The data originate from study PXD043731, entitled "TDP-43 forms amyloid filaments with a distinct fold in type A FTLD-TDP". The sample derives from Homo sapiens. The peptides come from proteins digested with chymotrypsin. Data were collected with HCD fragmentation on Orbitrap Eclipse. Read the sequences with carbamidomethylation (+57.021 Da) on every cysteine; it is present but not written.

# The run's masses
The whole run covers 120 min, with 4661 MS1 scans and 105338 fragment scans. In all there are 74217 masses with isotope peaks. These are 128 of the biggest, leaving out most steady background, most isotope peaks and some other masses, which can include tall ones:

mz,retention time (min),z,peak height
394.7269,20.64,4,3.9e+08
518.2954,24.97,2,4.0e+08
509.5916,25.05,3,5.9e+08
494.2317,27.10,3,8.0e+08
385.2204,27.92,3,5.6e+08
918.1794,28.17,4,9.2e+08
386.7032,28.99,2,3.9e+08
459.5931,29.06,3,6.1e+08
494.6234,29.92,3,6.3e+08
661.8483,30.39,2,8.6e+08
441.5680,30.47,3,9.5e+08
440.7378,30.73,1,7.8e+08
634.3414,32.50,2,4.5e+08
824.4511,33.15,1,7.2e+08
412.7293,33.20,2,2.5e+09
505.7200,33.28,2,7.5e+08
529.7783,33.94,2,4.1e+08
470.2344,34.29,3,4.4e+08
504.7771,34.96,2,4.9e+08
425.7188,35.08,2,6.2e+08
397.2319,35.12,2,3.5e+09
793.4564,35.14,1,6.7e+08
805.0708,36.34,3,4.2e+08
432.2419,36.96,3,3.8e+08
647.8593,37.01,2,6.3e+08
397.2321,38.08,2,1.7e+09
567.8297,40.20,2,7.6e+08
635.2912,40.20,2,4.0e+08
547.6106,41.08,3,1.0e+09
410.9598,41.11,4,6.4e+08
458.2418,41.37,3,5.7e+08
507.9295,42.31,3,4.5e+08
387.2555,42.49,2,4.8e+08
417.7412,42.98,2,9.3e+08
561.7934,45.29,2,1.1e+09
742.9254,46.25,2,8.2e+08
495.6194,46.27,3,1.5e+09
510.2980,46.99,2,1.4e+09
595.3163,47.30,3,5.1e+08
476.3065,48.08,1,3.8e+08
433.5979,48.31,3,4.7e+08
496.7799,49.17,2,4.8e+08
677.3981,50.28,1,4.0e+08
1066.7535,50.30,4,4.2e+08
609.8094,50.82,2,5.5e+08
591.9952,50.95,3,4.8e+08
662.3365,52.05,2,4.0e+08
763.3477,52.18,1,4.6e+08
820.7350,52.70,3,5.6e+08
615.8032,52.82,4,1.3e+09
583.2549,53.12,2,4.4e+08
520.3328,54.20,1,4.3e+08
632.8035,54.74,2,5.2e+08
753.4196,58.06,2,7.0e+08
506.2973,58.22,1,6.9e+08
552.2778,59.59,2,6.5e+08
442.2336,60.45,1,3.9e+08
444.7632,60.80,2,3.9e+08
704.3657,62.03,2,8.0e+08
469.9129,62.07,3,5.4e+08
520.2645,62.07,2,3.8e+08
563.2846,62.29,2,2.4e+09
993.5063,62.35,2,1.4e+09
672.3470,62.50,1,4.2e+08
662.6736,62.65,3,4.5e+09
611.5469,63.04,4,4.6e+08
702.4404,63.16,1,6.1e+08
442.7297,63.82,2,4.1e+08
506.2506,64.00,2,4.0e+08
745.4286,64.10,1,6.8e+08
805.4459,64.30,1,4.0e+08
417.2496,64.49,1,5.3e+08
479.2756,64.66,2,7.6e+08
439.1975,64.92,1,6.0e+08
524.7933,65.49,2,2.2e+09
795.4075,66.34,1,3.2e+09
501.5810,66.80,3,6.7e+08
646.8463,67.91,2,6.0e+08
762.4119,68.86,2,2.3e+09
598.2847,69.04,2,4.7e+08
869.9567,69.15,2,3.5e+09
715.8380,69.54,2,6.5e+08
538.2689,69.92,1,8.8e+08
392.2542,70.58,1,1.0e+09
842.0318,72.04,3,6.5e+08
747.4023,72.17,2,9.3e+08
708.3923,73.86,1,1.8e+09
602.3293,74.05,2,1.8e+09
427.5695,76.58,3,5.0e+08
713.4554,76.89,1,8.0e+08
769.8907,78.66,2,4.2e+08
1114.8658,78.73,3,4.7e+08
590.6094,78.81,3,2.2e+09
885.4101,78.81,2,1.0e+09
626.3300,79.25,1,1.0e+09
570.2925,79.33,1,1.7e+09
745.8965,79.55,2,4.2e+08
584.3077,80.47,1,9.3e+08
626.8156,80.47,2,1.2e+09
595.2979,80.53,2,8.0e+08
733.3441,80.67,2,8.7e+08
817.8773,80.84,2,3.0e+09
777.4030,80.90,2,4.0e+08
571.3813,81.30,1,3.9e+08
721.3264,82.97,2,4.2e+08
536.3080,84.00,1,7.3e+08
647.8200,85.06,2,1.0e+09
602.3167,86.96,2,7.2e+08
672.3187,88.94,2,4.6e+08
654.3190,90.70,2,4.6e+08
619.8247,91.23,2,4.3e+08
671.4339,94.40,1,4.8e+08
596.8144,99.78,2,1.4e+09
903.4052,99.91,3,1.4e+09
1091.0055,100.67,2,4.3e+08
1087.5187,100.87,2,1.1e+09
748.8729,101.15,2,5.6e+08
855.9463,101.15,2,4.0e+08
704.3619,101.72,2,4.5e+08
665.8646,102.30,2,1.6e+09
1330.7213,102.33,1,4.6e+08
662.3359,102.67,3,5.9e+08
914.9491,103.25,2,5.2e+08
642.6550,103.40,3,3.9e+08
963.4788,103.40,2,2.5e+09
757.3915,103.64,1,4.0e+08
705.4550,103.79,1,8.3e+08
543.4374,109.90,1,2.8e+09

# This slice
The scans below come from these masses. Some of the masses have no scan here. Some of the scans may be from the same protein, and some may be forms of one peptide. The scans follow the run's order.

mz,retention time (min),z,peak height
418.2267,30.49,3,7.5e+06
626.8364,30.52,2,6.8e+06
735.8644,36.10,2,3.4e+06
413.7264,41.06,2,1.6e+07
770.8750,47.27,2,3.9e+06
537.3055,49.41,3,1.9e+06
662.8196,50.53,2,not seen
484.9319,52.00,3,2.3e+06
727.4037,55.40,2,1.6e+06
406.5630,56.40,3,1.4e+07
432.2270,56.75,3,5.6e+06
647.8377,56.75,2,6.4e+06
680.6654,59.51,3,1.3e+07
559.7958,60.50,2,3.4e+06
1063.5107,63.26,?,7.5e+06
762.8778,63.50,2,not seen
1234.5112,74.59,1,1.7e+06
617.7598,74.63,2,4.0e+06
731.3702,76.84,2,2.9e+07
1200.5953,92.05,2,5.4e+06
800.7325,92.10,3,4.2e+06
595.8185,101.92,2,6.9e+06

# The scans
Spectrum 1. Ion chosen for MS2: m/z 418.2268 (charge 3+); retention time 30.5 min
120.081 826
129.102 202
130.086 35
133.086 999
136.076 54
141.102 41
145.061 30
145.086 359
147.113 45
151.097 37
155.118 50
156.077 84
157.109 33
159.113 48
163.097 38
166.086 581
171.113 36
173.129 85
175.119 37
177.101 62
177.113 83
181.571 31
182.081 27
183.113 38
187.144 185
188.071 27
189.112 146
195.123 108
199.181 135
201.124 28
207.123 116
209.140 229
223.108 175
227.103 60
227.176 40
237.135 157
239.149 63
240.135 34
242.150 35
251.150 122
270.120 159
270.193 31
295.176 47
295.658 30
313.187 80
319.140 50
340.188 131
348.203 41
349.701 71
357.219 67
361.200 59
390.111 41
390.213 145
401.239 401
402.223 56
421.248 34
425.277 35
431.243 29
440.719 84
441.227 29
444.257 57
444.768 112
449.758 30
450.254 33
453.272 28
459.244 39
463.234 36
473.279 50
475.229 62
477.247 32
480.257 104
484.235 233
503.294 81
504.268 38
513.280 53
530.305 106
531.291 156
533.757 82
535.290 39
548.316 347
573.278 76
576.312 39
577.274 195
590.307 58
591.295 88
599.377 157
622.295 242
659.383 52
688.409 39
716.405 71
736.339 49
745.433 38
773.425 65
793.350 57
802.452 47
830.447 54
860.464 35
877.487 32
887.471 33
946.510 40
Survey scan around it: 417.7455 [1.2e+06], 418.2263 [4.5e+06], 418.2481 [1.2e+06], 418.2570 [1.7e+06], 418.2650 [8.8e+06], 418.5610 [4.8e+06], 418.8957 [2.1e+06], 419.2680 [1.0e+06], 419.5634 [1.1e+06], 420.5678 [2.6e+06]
Proposed peptide: RISSSKGSLGGGF
Conf.: 0.99
Lower-ranked matches: none
Fragment annotation:
120.081	imm. F
166.086	y1
223.108	y2
270.193	b2
319.140	y4-H2O
349.701	b7-H2O 2+
402.223	b8 2+
444.257	b4
449.758	b9-H2O 2+
450.254	b9-NH3 2+
503.294	a5
513.280	b5-H2O
531.291	b5
535.290	b12-H2O 2+
659.383	b6
688.409	a7
716.405	b7

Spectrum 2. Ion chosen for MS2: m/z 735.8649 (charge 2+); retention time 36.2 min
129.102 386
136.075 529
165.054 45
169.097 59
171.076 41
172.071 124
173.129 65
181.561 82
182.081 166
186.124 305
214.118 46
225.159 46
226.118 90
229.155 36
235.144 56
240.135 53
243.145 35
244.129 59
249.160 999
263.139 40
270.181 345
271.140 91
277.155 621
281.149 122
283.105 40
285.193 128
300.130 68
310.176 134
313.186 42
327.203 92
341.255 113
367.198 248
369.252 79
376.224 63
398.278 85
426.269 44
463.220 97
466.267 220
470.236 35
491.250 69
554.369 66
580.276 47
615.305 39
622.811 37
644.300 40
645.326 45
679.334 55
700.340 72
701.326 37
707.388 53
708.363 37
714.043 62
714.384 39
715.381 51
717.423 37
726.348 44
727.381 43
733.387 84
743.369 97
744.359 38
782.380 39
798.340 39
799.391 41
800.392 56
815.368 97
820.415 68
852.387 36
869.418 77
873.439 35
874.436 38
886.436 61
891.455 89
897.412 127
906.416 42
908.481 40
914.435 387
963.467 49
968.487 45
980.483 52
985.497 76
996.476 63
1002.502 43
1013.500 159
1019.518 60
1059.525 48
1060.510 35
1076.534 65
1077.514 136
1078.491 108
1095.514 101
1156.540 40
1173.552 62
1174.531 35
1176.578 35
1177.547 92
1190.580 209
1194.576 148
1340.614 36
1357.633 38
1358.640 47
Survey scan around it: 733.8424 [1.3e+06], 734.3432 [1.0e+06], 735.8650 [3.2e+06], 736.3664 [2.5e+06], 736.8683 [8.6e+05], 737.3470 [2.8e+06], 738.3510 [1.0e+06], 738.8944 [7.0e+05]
Proposed peptide: IYVDKNSAQGNVY
Conf.: 0.99
Lower-ranked matches: none
Fragment annotation:
136.075	imm. Y
172.071	int. GN
182.081	y1
186.124	int. NV-CO
214.118	int. NV
243.145	int. KN
244.129	int. DK
249.160	a2
263.139	y2-H2O
271.140	int. GNV
277.155	b2
281.149	y2
300.130	int. QGN
367.198	b6 2+
376.224	b3
491.250	b4
580.276	y5
645.326	b12 2+
715.381	b6-H2O
733.387	b6
820.415	b7
852.387	y8
873.439	b8-H2O
874.436	b8-NH3
891.455	b8
963.467	y9-NH3
980.483	y9
1002.502	b9-NH3
1019.518	b9
1059.525	b10-NH3
1076.534	b10
1078.491	y10-NH3
1095.514	y10
1173.552	b11-NH3
1176.578	y11-H2O
1177.547	y11-NH3
1190.580	b11
1194.576	y11
1340.614	y12-NH3
1357.633	y12
1358.640	y12 isotope

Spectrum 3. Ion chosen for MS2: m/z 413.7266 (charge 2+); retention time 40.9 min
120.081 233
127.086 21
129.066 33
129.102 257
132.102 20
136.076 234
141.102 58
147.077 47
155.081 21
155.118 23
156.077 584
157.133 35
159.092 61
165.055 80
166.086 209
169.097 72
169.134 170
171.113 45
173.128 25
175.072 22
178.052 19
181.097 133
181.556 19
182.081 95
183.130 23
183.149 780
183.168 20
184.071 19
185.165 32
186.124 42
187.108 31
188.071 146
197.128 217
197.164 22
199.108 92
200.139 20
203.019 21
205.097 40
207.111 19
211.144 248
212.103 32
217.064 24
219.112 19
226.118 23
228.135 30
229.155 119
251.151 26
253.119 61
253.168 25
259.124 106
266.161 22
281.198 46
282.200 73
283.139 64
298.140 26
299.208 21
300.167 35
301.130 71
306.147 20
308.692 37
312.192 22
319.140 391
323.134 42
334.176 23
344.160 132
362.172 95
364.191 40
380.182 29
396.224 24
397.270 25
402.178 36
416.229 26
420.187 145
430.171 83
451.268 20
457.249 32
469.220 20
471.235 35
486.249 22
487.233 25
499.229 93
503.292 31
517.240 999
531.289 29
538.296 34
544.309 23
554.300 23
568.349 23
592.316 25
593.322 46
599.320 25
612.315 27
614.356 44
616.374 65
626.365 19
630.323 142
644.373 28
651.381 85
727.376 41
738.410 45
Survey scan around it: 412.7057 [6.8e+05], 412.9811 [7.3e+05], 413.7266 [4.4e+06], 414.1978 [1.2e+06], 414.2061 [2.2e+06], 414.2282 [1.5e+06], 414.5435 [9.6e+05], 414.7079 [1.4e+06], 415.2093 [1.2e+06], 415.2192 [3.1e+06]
Proposed peptide: VPLPTYH
Conf.: 0.65
Lower-ranked matches: VPIPTHY, probability 0.30
The fragments do not clearly separate these candidates.
Fragment annotation, assuming the first:
136.076	imm. Y
156.077	y1
169.134	a2
197.128	b2
259.124	y4 2+
301.130	y2-H2O
312.192	int. LPT
319.140	y2
344.160	int. PTY-H2O
362.172	int. PTY
364.191	y6 2+
402.178	y3-H2O
420.187	y3
499.229	y4-H2O
517.240	y4
612.315	y5-H2O
630.323	y5
727.376	y6

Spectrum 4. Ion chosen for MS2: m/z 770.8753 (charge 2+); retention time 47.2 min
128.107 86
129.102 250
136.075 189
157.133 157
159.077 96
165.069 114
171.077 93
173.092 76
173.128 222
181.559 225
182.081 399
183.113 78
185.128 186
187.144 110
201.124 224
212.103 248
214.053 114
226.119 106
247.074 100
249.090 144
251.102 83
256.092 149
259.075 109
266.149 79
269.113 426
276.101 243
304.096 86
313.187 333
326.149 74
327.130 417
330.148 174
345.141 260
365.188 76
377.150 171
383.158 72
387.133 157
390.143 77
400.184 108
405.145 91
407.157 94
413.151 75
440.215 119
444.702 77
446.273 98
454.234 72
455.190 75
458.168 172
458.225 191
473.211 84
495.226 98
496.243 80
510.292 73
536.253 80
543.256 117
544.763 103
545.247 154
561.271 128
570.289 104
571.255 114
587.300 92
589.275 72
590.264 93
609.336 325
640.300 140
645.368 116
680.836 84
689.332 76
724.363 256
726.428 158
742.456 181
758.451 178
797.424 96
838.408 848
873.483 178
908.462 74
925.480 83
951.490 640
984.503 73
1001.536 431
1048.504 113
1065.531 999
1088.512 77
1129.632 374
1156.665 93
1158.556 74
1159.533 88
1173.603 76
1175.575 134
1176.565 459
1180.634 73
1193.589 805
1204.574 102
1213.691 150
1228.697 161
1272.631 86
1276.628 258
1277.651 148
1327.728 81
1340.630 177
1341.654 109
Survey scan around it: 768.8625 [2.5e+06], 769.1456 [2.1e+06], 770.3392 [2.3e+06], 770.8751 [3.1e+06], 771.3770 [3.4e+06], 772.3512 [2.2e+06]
Proposed peptide: VTM(+15.99)QNLNDRLASY
Conf.: 0.99
Lower-ranked matches: none
Fragment annotation:
136.075	imm. Y
157.133	int. LA-CO
159.077	int. AS
173.128	a2
182.081	y1
183.113	b2-H2O
185.128	int. LA
201.124	b2
249.090	int. TM(+15.99)
251.102	y2-H2O
269.113	y2
276.101	int. M(+15.99)Q
330.148	b3-H2O
377.150	int. TM(+15.99)Q
390.143	int. M(+15.99)QN
536.253	b9-NH3 2+
544.763	b9 2+
590.264	b5
609.336	y5
724.363	y6
838.408	y7
951.490	y8
1048.504	y9-NH3
1065.531	y9
1088.512	b9
1175.575	y10-H2O
1176.565	y10-NH3
1193.589	y10
1272.631	b11
1276.628	y11-CH4SO
1340.630	y11
1341.654	b12-H2O

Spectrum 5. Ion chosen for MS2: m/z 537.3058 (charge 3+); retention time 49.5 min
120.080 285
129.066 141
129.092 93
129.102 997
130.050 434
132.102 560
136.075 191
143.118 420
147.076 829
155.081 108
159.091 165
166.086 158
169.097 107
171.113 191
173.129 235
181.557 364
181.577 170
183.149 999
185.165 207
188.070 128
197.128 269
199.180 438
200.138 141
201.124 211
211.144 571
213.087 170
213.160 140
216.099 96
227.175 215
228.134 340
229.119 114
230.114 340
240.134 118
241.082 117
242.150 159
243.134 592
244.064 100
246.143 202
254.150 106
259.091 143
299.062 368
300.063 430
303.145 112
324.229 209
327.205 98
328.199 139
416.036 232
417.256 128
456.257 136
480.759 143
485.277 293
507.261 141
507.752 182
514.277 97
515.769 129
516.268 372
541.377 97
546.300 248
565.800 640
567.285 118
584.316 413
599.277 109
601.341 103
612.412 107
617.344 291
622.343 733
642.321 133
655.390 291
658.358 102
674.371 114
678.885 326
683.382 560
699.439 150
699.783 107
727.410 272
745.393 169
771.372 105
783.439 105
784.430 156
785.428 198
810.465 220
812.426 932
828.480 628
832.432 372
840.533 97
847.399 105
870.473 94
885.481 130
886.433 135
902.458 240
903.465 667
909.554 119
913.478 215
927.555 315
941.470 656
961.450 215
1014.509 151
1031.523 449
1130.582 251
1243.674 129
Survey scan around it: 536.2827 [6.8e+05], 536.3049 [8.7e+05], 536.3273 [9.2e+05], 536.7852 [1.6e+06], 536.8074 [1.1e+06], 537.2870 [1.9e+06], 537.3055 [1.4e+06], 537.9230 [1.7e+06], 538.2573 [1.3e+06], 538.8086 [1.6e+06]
Proposed peptide: GVPIIVQASQAEKNR
Conf.: 0.99
Lower-ranked matches: none
Fragment annotation:
129.102	a2
254.150	b3
324.229	int. PII
417.256	y3
485.277	y13 3+
507.261	y9-H2O 2+
507.752	y9-NH3 2+
516.268	y9 2+
546.300	y4
565.800	y10 2+
622.343	y11 2+
678.885	y12 2+
727.410	y13 2+
745.393	y6
832.432	y7
886.433	y8-NH3
903.465	y8
1031.523	y9
1130.582	y10
1243.674	y11

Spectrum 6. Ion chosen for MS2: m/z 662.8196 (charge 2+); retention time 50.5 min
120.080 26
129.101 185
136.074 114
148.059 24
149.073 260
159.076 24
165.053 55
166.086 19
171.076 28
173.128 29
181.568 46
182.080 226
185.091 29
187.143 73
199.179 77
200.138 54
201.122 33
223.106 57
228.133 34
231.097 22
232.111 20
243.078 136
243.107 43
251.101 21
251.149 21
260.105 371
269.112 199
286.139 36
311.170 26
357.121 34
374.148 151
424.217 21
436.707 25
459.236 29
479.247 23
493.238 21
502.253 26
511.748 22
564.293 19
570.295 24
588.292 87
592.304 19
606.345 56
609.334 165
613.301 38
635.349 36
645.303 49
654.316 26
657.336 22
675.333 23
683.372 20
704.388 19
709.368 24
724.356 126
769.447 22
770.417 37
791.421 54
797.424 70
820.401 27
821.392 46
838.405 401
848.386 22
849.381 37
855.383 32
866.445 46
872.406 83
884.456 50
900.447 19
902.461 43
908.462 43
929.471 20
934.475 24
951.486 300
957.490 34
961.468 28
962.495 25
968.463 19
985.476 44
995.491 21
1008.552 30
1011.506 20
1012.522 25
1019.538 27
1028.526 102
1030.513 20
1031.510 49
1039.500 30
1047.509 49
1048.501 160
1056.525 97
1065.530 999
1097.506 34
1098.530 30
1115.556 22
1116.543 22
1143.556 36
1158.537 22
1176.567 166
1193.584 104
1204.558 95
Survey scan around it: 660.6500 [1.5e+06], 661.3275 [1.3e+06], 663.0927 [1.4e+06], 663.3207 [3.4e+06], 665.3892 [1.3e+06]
Against scan 4, the neutral mass is about 216.11 Da lighter. Shared peaks include that scan's y1, y2, y5, y6, y7, y8, y9 and y10. Moved by the same mass, divided by the ion's charge: scan 4's b5 to 374.148 (b3 here), b9 to 872.406 (b7 here), b9 2+ to 436.707 (b7 2+ here), b11 to 1056.525 (b9 here).
Proposed peptide: MQNLNDRLASY
Conf.: 0.99
Lower-ranked matches: none
Fragment annotation:
136.074	imm. Y
159.076	int. AS
182.080	y1
200.138	int. NL-CO
228.133	int. NL
232.111	a2
243.078	b2-NH3
243.107	int. QN
251.101	y2-H2O
260.105	b2
269.112	y2
357.121	b3-NH3
374.148	b3
436.707	b7 2+
493.238	b8 2+
588.292	y10-H2O 2+
592.304	y5-NH3
609.334	y5
724.356	y6
820.401	y7-H2O
838.405	y7
855.383	b7-NH3
872.406	b7
934.475	y8-NH3
951.486	y8
957.490	a8
968.463	b8-NH3
985.476	b8
1028.526	a9
1039.500	b9-NH3
1047.509	y9-H2O
1048.501	y9-NH3
1056.525	b9
1065.530	y9
1115.556	a10
1143.556	b10
1176.567	y10-NH3
1193.584	y10

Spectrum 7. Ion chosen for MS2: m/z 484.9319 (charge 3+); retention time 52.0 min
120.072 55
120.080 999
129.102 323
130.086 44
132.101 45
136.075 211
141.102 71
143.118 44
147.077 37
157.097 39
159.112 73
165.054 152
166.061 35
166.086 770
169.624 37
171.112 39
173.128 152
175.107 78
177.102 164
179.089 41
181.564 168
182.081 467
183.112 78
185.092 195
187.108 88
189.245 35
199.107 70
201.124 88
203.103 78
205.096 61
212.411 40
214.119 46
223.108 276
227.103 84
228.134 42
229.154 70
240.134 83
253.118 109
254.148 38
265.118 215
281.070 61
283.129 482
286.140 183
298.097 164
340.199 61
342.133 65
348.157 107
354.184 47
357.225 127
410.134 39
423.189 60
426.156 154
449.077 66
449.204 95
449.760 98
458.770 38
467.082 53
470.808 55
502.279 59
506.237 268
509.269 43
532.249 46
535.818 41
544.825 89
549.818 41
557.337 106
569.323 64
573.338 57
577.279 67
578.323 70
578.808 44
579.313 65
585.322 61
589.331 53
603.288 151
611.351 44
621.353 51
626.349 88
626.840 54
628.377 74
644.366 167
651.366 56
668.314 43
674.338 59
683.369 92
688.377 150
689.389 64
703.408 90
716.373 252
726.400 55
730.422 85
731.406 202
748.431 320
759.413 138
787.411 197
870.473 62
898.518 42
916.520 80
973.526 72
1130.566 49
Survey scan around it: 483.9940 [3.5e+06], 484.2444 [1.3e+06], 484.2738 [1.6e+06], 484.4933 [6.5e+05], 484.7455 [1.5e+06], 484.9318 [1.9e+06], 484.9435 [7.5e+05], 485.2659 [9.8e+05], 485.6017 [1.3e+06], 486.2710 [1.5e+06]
Relative to scan 1, the neutral mass is about 200.12 Da heavier. The peaks in common include that scan's y1 and y2. Shifted by that mass, divided by the ion's charge: that scan's b4 to 644.366 (b6 here), b5 to 731.406 (b7 here), b7 to 916.520 (b9 here), b8 2+ to 502.279 (b10 2+ here).
Proposed peptide: SLRISSSKGSLGGGF
Conf.: 0.99
Lower-ranked matches: none
Fragment annotation:
120.080	imm. F
166.086	y1
173.128	a2
183.112	b2-H2O
201.124	b2
205.096	y2-H2O
223.108	y2
228.134	int. LGG
340.199	b3-NH3
357.225	b3
449.760	b9-H2O 2+
458.770	b9 2+
502.279	b10 2+
549.818	b11-H2O 2+
557.337	b5
578.323	b12-H2O 2+
626.840	y13 2+
644.366	b6
683.369	y14 2+
703.408	a7
731.406	b7
898.518	b9-H2O
916.520	b9

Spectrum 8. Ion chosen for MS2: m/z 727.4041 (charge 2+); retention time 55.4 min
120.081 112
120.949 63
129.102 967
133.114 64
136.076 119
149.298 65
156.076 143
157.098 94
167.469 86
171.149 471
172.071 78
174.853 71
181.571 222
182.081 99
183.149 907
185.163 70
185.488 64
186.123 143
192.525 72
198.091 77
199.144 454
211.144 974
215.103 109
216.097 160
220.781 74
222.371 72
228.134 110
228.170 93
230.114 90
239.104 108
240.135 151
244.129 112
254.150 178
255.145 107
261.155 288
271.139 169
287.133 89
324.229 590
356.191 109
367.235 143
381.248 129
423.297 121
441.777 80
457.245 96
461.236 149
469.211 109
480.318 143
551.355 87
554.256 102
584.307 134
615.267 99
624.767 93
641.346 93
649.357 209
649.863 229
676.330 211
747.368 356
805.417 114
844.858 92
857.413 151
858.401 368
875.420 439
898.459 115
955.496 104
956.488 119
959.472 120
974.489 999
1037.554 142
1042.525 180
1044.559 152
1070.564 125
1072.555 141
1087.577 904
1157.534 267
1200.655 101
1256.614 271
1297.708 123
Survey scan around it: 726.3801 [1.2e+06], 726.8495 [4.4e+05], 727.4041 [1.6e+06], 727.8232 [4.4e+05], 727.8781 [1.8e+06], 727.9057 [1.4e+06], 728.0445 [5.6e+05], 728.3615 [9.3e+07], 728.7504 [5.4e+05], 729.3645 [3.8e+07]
Against scan 5, this peptide measures about 156.10 Da lighter. Recurring here: scan 5's b3. Moved by the same mass: that scan's y3 to 261.155 (y2 here), y7 to 676.330 (y6 here), y8 to 747.368 (y7 here), y9 to 875.420 (y8 here), y10 to 974.489 (y9 here).
Proposed peptide: GVPIIVQASQAEKN
Conf.: 0.99
Lower-ranked matches: none
Fragment annotation:
129.102	a2
157.098	b2
244.129	y2-NH3
254.150	b3
261.155	y2
287.133	int. QAS
324.229	int. PII
367.235	b4
423.297	int. VPII
461.236	y4
480.318	b5
551.355	int. PIIVQ
649.357	y12 2+
649.863	y12 2+ isotope
676.330	y6
747.368	y7
857.413	y8-H2O
858.401	y8-NH3
875.420	y8
956.488	y9-H2O
974.489	y9
1087.577	y10
1200.655	y11
1297.708	y12

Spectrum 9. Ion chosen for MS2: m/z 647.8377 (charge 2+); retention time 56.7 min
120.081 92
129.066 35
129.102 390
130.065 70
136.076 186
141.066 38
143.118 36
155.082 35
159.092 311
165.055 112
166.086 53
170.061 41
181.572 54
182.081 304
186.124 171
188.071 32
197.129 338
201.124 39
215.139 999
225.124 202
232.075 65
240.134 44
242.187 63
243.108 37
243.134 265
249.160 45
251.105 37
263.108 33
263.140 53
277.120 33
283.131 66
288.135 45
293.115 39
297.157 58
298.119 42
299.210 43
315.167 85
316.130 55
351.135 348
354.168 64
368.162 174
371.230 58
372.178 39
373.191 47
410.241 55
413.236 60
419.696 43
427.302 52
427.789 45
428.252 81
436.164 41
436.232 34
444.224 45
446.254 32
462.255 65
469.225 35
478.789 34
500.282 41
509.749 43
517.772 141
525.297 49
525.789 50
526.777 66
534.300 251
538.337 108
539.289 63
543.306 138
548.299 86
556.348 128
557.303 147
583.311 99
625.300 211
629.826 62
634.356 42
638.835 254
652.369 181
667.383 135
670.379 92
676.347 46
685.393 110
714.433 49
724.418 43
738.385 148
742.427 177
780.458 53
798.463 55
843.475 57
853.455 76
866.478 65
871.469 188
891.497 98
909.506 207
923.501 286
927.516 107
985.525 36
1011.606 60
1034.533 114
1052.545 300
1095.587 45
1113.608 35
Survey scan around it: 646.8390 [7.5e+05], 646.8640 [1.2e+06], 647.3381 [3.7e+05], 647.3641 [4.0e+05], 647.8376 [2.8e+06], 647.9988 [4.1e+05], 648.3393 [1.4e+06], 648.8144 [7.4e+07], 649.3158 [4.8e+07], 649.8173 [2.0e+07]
Proposed peptide: ELEGKIKEWY
Conf.: 0.99
Lower-ranked matches: none
Fragment annotation:
136.076	imm. Y
159.092	imm. W
182.081	y1
186.124	int. GK
215.139	a2
225.124	b2-H2O
242.187	int. KI
243.134	b2
288.135	int. EW-CO
297.157	int. EGK-H2O
298.119	int. EW-H2O
299.210	int. GKI
315.167	int. EGK
316.130	int. EW
354.168	b3-H2O
368.162	y2
371.230	int. IKE
372.178	b3
427.302	int. GKIK
428.252	int. LEGK
444.224	int. KEW
462.255	y7 2+
517.772	y8-H2O 2+
526.777	y8 2+
539.289	b5-H2O
548.299	b9-H2O 2+
625.300	y4
638.835	precursor-H2O 2+
652.369	b6-H2O
670.379	b6
738.385	y5
780.458	b7-H2O
866.478	y6
909.506	b8-H2O
923.501	y7
927.516	b8
1034.533	y8-H2O
1052.545	y8
1095.587	b9-H2O
1113.608	b9

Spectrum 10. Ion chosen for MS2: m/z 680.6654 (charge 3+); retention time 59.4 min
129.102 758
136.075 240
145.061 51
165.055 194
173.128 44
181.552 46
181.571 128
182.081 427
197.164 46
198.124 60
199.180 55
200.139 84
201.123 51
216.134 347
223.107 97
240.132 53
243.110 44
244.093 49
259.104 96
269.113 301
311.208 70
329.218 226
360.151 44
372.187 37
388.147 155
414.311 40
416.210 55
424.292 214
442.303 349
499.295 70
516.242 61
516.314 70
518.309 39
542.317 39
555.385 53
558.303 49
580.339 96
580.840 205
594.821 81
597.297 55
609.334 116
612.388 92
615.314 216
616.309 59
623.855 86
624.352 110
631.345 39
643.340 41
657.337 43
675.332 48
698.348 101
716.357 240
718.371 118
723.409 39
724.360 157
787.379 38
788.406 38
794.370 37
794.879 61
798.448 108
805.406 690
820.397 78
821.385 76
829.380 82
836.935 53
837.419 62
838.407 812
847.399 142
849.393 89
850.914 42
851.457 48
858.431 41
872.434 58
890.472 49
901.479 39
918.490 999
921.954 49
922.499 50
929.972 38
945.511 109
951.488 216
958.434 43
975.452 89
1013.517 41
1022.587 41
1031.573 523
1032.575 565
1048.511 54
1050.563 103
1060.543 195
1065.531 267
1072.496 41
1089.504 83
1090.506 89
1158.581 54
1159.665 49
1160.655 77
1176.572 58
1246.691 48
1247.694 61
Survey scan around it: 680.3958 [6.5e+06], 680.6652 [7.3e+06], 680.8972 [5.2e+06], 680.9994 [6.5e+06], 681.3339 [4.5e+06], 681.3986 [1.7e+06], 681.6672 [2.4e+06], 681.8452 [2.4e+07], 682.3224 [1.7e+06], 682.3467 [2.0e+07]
Against scan 6, this peptide measures about 715.35 Da heavier. Recurring here: that scan's y1, y2, y5, y6, y7, y8 and y9. Shifted by that mass, divided by the ion's charge: scan 6's b2 to 975.452 (b9 here), b3 to 1089.504 (b10 here), b7 2+ to 794.370 (b14 2+ here), b8 2+ to 850.914 (b15 2+ here).
Proposed peptide: SGNEKVTMQNLNDRLASY
Conf.: 0.99
Lower-ranked matches: none
Fragment annotation:
136.075	imm. Y
145.061	b2
182.081	y1
259.104	b3
269.113	y2
311.208	int. KVT-H2O
329.218	int. KVT
360.151	a4
372.187	int. NEK
388.147	b4
516.242	b5
597.297	y10 2+
609.334	y5
615.314	b6
698.348	b7-H2O
716.357	b7
724.360	y6
794.370	b14 2+
820.397	y7-H2O
821.385	y7-NH3
829.380	b8-H2O
838.407	y7
847.399	b8
850.914	b15 2+
951.488	y8
958.434	b9-NH3
975.452	b9
1048.511	y9-NH3
1065.531	y9
1089.504	b10
1090.506	b10 isotope
1176.572	y10-NH3

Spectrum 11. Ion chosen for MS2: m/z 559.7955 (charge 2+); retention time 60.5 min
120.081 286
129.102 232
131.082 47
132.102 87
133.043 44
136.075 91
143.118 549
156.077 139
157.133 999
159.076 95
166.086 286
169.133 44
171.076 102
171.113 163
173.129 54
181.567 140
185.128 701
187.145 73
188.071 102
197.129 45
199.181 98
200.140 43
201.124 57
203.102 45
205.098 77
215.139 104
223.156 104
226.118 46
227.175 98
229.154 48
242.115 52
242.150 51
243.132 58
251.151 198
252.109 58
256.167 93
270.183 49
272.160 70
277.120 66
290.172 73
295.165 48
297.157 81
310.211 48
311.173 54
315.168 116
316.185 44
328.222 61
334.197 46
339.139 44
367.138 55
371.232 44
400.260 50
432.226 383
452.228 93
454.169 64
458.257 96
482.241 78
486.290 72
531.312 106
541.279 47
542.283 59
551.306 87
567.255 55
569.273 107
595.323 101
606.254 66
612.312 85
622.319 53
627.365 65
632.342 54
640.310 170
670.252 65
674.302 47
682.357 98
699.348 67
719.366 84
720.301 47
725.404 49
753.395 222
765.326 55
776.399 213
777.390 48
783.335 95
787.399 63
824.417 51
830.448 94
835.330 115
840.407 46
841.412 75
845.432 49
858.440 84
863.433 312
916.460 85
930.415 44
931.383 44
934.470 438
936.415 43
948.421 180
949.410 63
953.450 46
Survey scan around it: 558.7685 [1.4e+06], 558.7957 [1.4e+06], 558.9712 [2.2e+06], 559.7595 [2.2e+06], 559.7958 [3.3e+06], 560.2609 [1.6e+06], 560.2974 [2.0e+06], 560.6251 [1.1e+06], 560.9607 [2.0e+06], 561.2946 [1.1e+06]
Proposed peptide: ALASGSSIHLY
Conf.: 0.99
Lower-ranked matches: none
Fragment annotation:
136.075	imm. Y
157.133	a2
185.128	b2
256.167	b3
272.160	int. LAS
295.165	y2
432.226	y3
632.342	y5
719.366	y6
776.399	y7
824.417	b9
845.432	y8-H2O
863.433	y8
916.460	y9-H2O
934.470	y9

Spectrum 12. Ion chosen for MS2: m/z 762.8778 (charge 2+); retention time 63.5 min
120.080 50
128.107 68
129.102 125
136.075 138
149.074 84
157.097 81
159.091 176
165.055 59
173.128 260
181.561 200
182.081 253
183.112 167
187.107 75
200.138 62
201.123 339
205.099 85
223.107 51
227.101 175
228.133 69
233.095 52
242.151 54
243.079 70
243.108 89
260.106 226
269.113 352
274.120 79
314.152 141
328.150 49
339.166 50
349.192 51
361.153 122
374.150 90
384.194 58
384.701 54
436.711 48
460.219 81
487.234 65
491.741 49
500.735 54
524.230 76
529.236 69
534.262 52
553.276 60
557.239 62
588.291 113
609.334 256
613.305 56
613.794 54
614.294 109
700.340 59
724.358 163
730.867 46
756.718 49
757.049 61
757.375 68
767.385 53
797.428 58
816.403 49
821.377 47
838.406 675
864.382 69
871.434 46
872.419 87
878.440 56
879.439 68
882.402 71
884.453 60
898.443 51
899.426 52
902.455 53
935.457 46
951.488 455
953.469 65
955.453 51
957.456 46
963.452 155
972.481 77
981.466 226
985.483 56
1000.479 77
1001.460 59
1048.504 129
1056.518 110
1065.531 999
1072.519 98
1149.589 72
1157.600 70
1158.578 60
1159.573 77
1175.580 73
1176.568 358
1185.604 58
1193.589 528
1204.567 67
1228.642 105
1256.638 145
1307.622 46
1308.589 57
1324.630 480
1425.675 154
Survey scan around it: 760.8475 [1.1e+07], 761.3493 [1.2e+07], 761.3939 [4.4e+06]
Relative to scan 4, this peptide measures about 16.00 Da lighter. Shared peaks include scan 4's y1, y2, y5, y6, y7, y8, y9 and y10. Moved by the same mass: that scan's b9 to 1072.519, b11 to 1256.638, y11 to 1324.630.
Proposed peptide: VTMQNLNDRLASY
Conf.: 0.99
Lower-ranked matches: none
Fragment annotation:
136.075	imm. Y
173.128	a2
182.081	y1
183.112	b2-H2O
200.138	int. NL-CO
201.123	b2
205.099	int. TM-CO
228.133	int. NL
233.095	int. TM
243.108	int. QN
260.106	int. MQ
269.113	y2
314.152	b3-H2O
361.153	int. TMQ
374.150	int. MQN
460.219	b4
487.234	int. MQNL
557.239	b5-NH3
588.291	y10-H2O 2+
609.334	y5
724.358	y6
821.377	y7-NH3
838.406	y7
951.488	y8
1048.504	y9-NH3
1065.531	y9
1072.519	b9
1175.580	y10-H2O
1176.568	y10-NH3
1185.604	b10
1193.589	y10
1228.642	a11
1256.638	b11
1324.630	y11
1425.675	y12

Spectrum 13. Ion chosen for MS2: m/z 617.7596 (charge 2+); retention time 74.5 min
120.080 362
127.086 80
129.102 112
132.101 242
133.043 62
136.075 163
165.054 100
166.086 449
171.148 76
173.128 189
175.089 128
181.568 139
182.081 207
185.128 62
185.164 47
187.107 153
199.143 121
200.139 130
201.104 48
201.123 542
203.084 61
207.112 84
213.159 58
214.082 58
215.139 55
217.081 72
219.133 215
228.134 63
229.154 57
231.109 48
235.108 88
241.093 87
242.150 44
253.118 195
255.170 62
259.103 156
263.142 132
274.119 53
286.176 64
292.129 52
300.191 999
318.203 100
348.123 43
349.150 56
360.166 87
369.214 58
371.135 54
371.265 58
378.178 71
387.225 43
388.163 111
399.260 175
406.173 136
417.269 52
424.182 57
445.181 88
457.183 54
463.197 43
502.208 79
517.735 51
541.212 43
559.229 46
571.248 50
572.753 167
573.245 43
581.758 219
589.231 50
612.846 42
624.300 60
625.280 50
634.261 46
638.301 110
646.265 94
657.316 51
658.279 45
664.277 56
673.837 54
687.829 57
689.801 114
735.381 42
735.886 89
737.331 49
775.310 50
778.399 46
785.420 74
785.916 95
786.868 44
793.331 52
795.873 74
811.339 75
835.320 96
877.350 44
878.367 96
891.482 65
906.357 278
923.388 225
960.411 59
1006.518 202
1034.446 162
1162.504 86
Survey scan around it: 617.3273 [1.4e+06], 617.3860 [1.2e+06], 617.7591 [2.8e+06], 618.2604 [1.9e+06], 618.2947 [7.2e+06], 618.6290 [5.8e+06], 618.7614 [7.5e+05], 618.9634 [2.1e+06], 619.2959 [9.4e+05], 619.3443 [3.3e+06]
Proposed peptide: GGGSFGGGSFGGGSF
Conf.: 0.99
Lower-ranked matches: none
Fragment annotation:
120.080	imm. F
166.086	y1
231.109	a4
235.108	y2-H2O
241.093	b4-H2O
253.118	y2
259.103	b4
292.129	y3-H2O
349.150	y4-H2O
378.178	a5
388.163	b5-H2O
406.173	b5
424.182	y5
445.181	b6-H2O
463.197	b6
502.208	b7-H2O
559.229	b8-H2O
571.248	y6
646.265	b9-H2O
658.279	y7
664.277	b9
793.331	b10-H2O
811.339	b10

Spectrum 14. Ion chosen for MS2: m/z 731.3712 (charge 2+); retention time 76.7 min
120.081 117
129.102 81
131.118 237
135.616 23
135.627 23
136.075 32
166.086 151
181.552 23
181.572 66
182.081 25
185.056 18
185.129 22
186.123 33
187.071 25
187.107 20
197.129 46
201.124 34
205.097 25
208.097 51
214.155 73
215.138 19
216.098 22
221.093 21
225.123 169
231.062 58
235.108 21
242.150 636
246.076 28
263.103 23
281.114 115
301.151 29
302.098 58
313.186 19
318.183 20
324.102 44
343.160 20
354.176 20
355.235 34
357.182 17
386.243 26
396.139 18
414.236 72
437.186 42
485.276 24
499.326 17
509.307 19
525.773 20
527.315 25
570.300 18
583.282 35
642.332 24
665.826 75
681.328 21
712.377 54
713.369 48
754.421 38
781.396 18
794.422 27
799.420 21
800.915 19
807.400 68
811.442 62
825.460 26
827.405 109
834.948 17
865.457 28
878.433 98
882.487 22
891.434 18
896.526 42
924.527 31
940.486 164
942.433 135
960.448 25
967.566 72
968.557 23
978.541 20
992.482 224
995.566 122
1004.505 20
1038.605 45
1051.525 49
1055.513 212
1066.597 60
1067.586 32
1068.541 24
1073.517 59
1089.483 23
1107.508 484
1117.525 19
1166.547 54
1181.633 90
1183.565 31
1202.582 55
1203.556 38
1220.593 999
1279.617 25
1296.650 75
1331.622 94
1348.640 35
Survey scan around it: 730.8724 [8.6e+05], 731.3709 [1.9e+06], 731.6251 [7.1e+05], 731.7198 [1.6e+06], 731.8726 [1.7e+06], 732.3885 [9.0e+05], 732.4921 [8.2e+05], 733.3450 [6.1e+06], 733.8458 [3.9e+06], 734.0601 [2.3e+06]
Proposed peptide: LQIDNARLAADDF
Conf.: 0.99
Lower-ranked matches: none
Fragment annotation:
120.081	imm. F
166.086	y1
185.129	int. LA
187.071	int. AD
214.155	a2
225.123	b2-NH3
231.062	int. DD
242.150	b2
263.103	y2-H2O
281.114	y2
302.098	int. ADD
343.160	int. IDN
355.235	b3
396.139	y3
665.826	y12-H2O 2+
794.422	b7-NH3
807.400	y7
811.442	b7
878.433	y8
896.526	a8
924.527	b8
967.566	a9
978.541	b9-NH3
992.482	y9
995.566	b9
1038.605	a10
1066.597	b10
1107.508	y10
1181.633	b11
1202.582	y11-H2O
1203.556	y11-NH3
1220.593	y11
1279.617	b12-NH3
1296.650	b12
1331.622	y12-NH3
1348.640	y12

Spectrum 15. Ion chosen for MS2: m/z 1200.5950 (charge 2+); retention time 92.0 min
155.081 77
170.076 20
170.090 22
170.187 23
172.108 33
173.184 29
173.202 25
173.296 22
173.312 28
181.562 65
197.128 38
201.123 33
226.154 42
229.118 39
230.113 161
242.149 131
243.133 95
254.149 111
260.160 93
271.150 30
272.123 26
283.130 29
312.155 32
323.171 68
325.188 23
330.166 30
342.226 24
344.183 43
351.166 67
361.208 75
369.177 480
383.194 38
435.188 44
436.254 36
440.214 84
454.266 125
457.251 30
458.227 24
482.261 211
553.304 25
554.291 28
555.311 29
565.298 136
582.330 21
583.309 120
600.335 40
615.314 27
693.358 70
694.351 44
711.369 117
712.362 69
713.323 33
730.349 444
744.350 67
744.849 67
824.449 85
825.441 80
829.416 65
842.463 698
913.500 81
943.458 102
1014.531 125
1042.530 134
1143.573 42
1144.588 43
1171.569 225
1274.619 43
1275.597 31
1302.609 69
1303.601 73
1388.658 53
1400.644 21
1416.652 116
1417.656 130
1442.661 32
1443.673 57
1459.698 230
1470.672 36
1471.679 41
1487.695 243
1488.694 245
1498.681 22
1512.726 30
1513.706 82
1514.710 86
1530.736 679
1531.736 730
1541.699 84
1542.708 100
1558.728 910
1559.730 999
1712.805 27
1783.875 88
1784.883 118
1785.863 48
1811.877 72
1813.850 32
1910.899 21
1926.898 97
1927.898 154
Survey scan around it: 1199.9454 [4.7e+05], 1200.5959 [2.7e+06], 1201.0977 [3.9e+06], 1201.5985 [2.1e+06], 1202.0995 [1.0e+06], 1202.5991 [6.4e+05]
Proposed peptide: RNVSTGDVNVEMNAAPGVDLTQL
Conf.: 0.99
Lower-ranked matches: none
Fragment annotation:
242.149	y2-H2O
243.133	y2-NH3
254.149	int. PGV
260.160	y2
271.150	b2
272.123	int. GDV
312.155	int. DLT-H2O
325.188	int. APGV
330.166	int. DLT
342.226	a3
344.183	y3-NH3
361.208	y3
369.177	int. PGVD
457.251	b4
458.227	int. DLTQ
482.261	int. PGVDL
583.309	int. PGVDLT
615.314	b6
713.323	b7-NH3
730.349	b7
744.350	b14 2+
744.849	b14 2+ isotope
824.449	y8-H2O
825.441	y8-NH3
829.416	b8
842.463	y8
913.500	y9
943.458	b9
1014.531	a10
1042.530	b10
1143.573	a11
1171.569	b11
1274.619	a12
1302.609	b12
1303.601	b12 isotope
1388.658	a13
1416.652	b13
1417.656	b13 isotope
1459.698	a14
1470.672	b14-NH3
1471.679	b14-NH3 isotope
1487.695	b14
1488.694	b14 isotope
1530.736	a15
1531.736	a15 isotope
1541.699	b15-NH3
1542.708	b15-NH3 isotope
1558.728	b15
1559.730	b15 isotope
1712.805	b17
1783.875	a18
1784.883	a18 isotope
1785.863	y17
1811.877	b18
1926.898	b19
1927.898	b19 isotope

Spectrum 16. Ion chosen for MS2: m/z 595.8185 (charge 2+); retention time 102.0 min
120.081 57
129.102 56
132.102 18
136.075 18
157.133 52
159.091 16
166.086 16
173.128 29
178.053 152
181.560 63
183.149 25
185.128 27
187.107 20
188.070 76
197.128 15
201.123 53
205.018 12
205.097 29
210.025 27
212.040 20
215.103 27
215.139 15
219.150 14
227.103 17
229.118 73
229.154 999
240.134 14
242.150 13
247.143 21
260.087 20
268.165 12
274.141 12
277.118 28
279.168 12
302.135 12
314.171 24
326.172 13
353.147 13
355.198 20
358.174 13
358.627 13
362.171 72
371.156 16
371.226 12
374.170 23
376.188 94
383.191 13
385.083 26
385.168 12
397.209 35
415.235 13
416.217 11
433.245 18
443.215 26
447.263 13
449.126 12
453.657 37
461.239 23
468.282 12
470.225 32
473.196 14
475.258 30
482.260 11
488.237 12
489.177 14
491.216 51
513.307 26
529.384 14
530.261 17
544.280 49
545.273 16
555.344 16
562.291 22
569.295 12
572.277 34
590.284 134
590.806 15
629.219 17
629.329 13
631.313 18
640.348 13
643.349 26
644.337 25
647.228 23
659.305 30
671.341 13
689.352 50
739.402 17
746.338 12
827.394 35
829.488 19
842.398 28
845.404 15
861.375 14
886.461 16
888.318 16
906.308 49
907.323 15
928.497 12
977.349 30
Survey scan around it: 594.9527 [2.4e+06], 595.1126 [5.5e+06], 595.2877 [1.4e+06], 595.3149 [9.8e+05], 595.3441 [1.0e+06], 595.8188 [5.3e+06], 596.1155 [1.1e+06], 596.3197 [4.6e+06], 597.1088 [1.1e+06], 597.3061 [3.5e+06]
Proposed peptide: VEFVDVSSVPL
Conf.: 0.99
Lower-ranked matches: none
Fragment annotation:
120.081	imm. F
132.102	y1
187.107	int. VS
197.128	int. VP
201.123	a2
215.103	int. VD
219.150	int. FV-CO
229.118	b2
229.154	y2
247.143	int. FV
274.141	int. VSS
277.118	int. EF
302.135	int. DVS
314.171	int. VDV
358.174	b3-H2O
362.171	int. FVD
376.188	b3
447.263	a4
461.239	int. FVDV
475.258	b4
491.216	int. EFVD
562.291	a5
572.277	b5-H2O
590.284	b5
671.341	b6-H2O
689.352	b6
845.404	b8-H2O

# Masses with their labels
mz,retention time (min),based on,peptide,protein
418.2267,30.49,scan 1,RISSSKGSLGGGF,KRT10 (or a close relative)
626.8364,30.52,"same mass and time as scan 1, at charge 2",RISSSKGSLGGGF,KRT10 (or a close relative)
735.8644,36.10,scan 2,IYVDKNSAQGNVY,RBM39
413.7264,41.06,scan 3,VPLPTYH (uncertain),"RBM39, if the peptide is right"
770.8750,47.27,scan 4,VTM(+15.99)QNLNDRLASY,KRT10 (or a close relative)
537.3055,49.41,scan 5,GVPIIVQASQAEKNR,RBM39 (or a close relative)
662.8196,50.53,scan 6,MQNLNDRLASY,KRT10 (or a close relative)
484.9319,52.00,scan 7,SLRISSSKGSLGGGF,KRT10 (or a close relative)
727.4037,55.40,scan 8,GVPIIVQASQAEKN,RBM39 (or a close relative)
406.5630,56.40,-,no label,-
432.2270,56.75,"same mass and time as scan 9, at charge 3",ELEGKIKEWY,KRT10 (or a close relative)
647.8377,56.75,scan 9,ELEGKIKEWY,KRT10 (or a close relative)
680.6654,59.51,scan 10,SGNEKVTMQNLNDRLASY,KRT10 (or a close relative)
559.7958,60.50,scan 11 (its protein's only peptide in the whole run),ALASGSSIHLY,TBL2 (rests on one peptide)
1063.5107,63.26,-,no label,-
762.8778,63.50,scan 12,VTMQNLNDRLASY,KRT10 (or a close relative)
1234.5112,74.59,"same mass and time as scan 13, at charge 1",GGGSFGGGSFGGGSF,KRT10 (or a close relative)
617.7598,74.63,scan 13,GGGSFGGGSFGGGSF,KRT10 (or a close relative)
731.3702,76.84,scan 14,LQIDNARLAADDF,KRT10 (or a close relative)
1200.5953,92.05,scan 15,RNVSTGDVNVEMNAAPGVDLTQL,KRT10 (or a close relative)
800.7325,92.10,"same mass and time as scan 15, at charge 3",RNVSTGDVNVEMNAAPGVDLTQL,KRT10 (or a close relative)
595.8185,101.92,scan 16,VEFVDVSSVPL,RBM39

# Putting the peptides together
- Scans 1, 4, 6, 7, 9, 10, 12, 13, 14 and 15: 9 peptides of Keratin, type I cytoskeletal 10 (KRT10, P13645). These scans cover residues 33-47, 103-117, 143-160, 173-182, 222-234 and 295-317 of its 584 residues. 4 of the peptides could also come from a close relative.
- Scans 2, 5, 8 and 16: 4 peptides of RNA-binding protein 39 (RBM39, Q14498). These scans cover residues 199-209, 220-234 and 463-475 of its 530 residues. 2 of the peptides could also come from a close relative. Scan 3 may belong here too.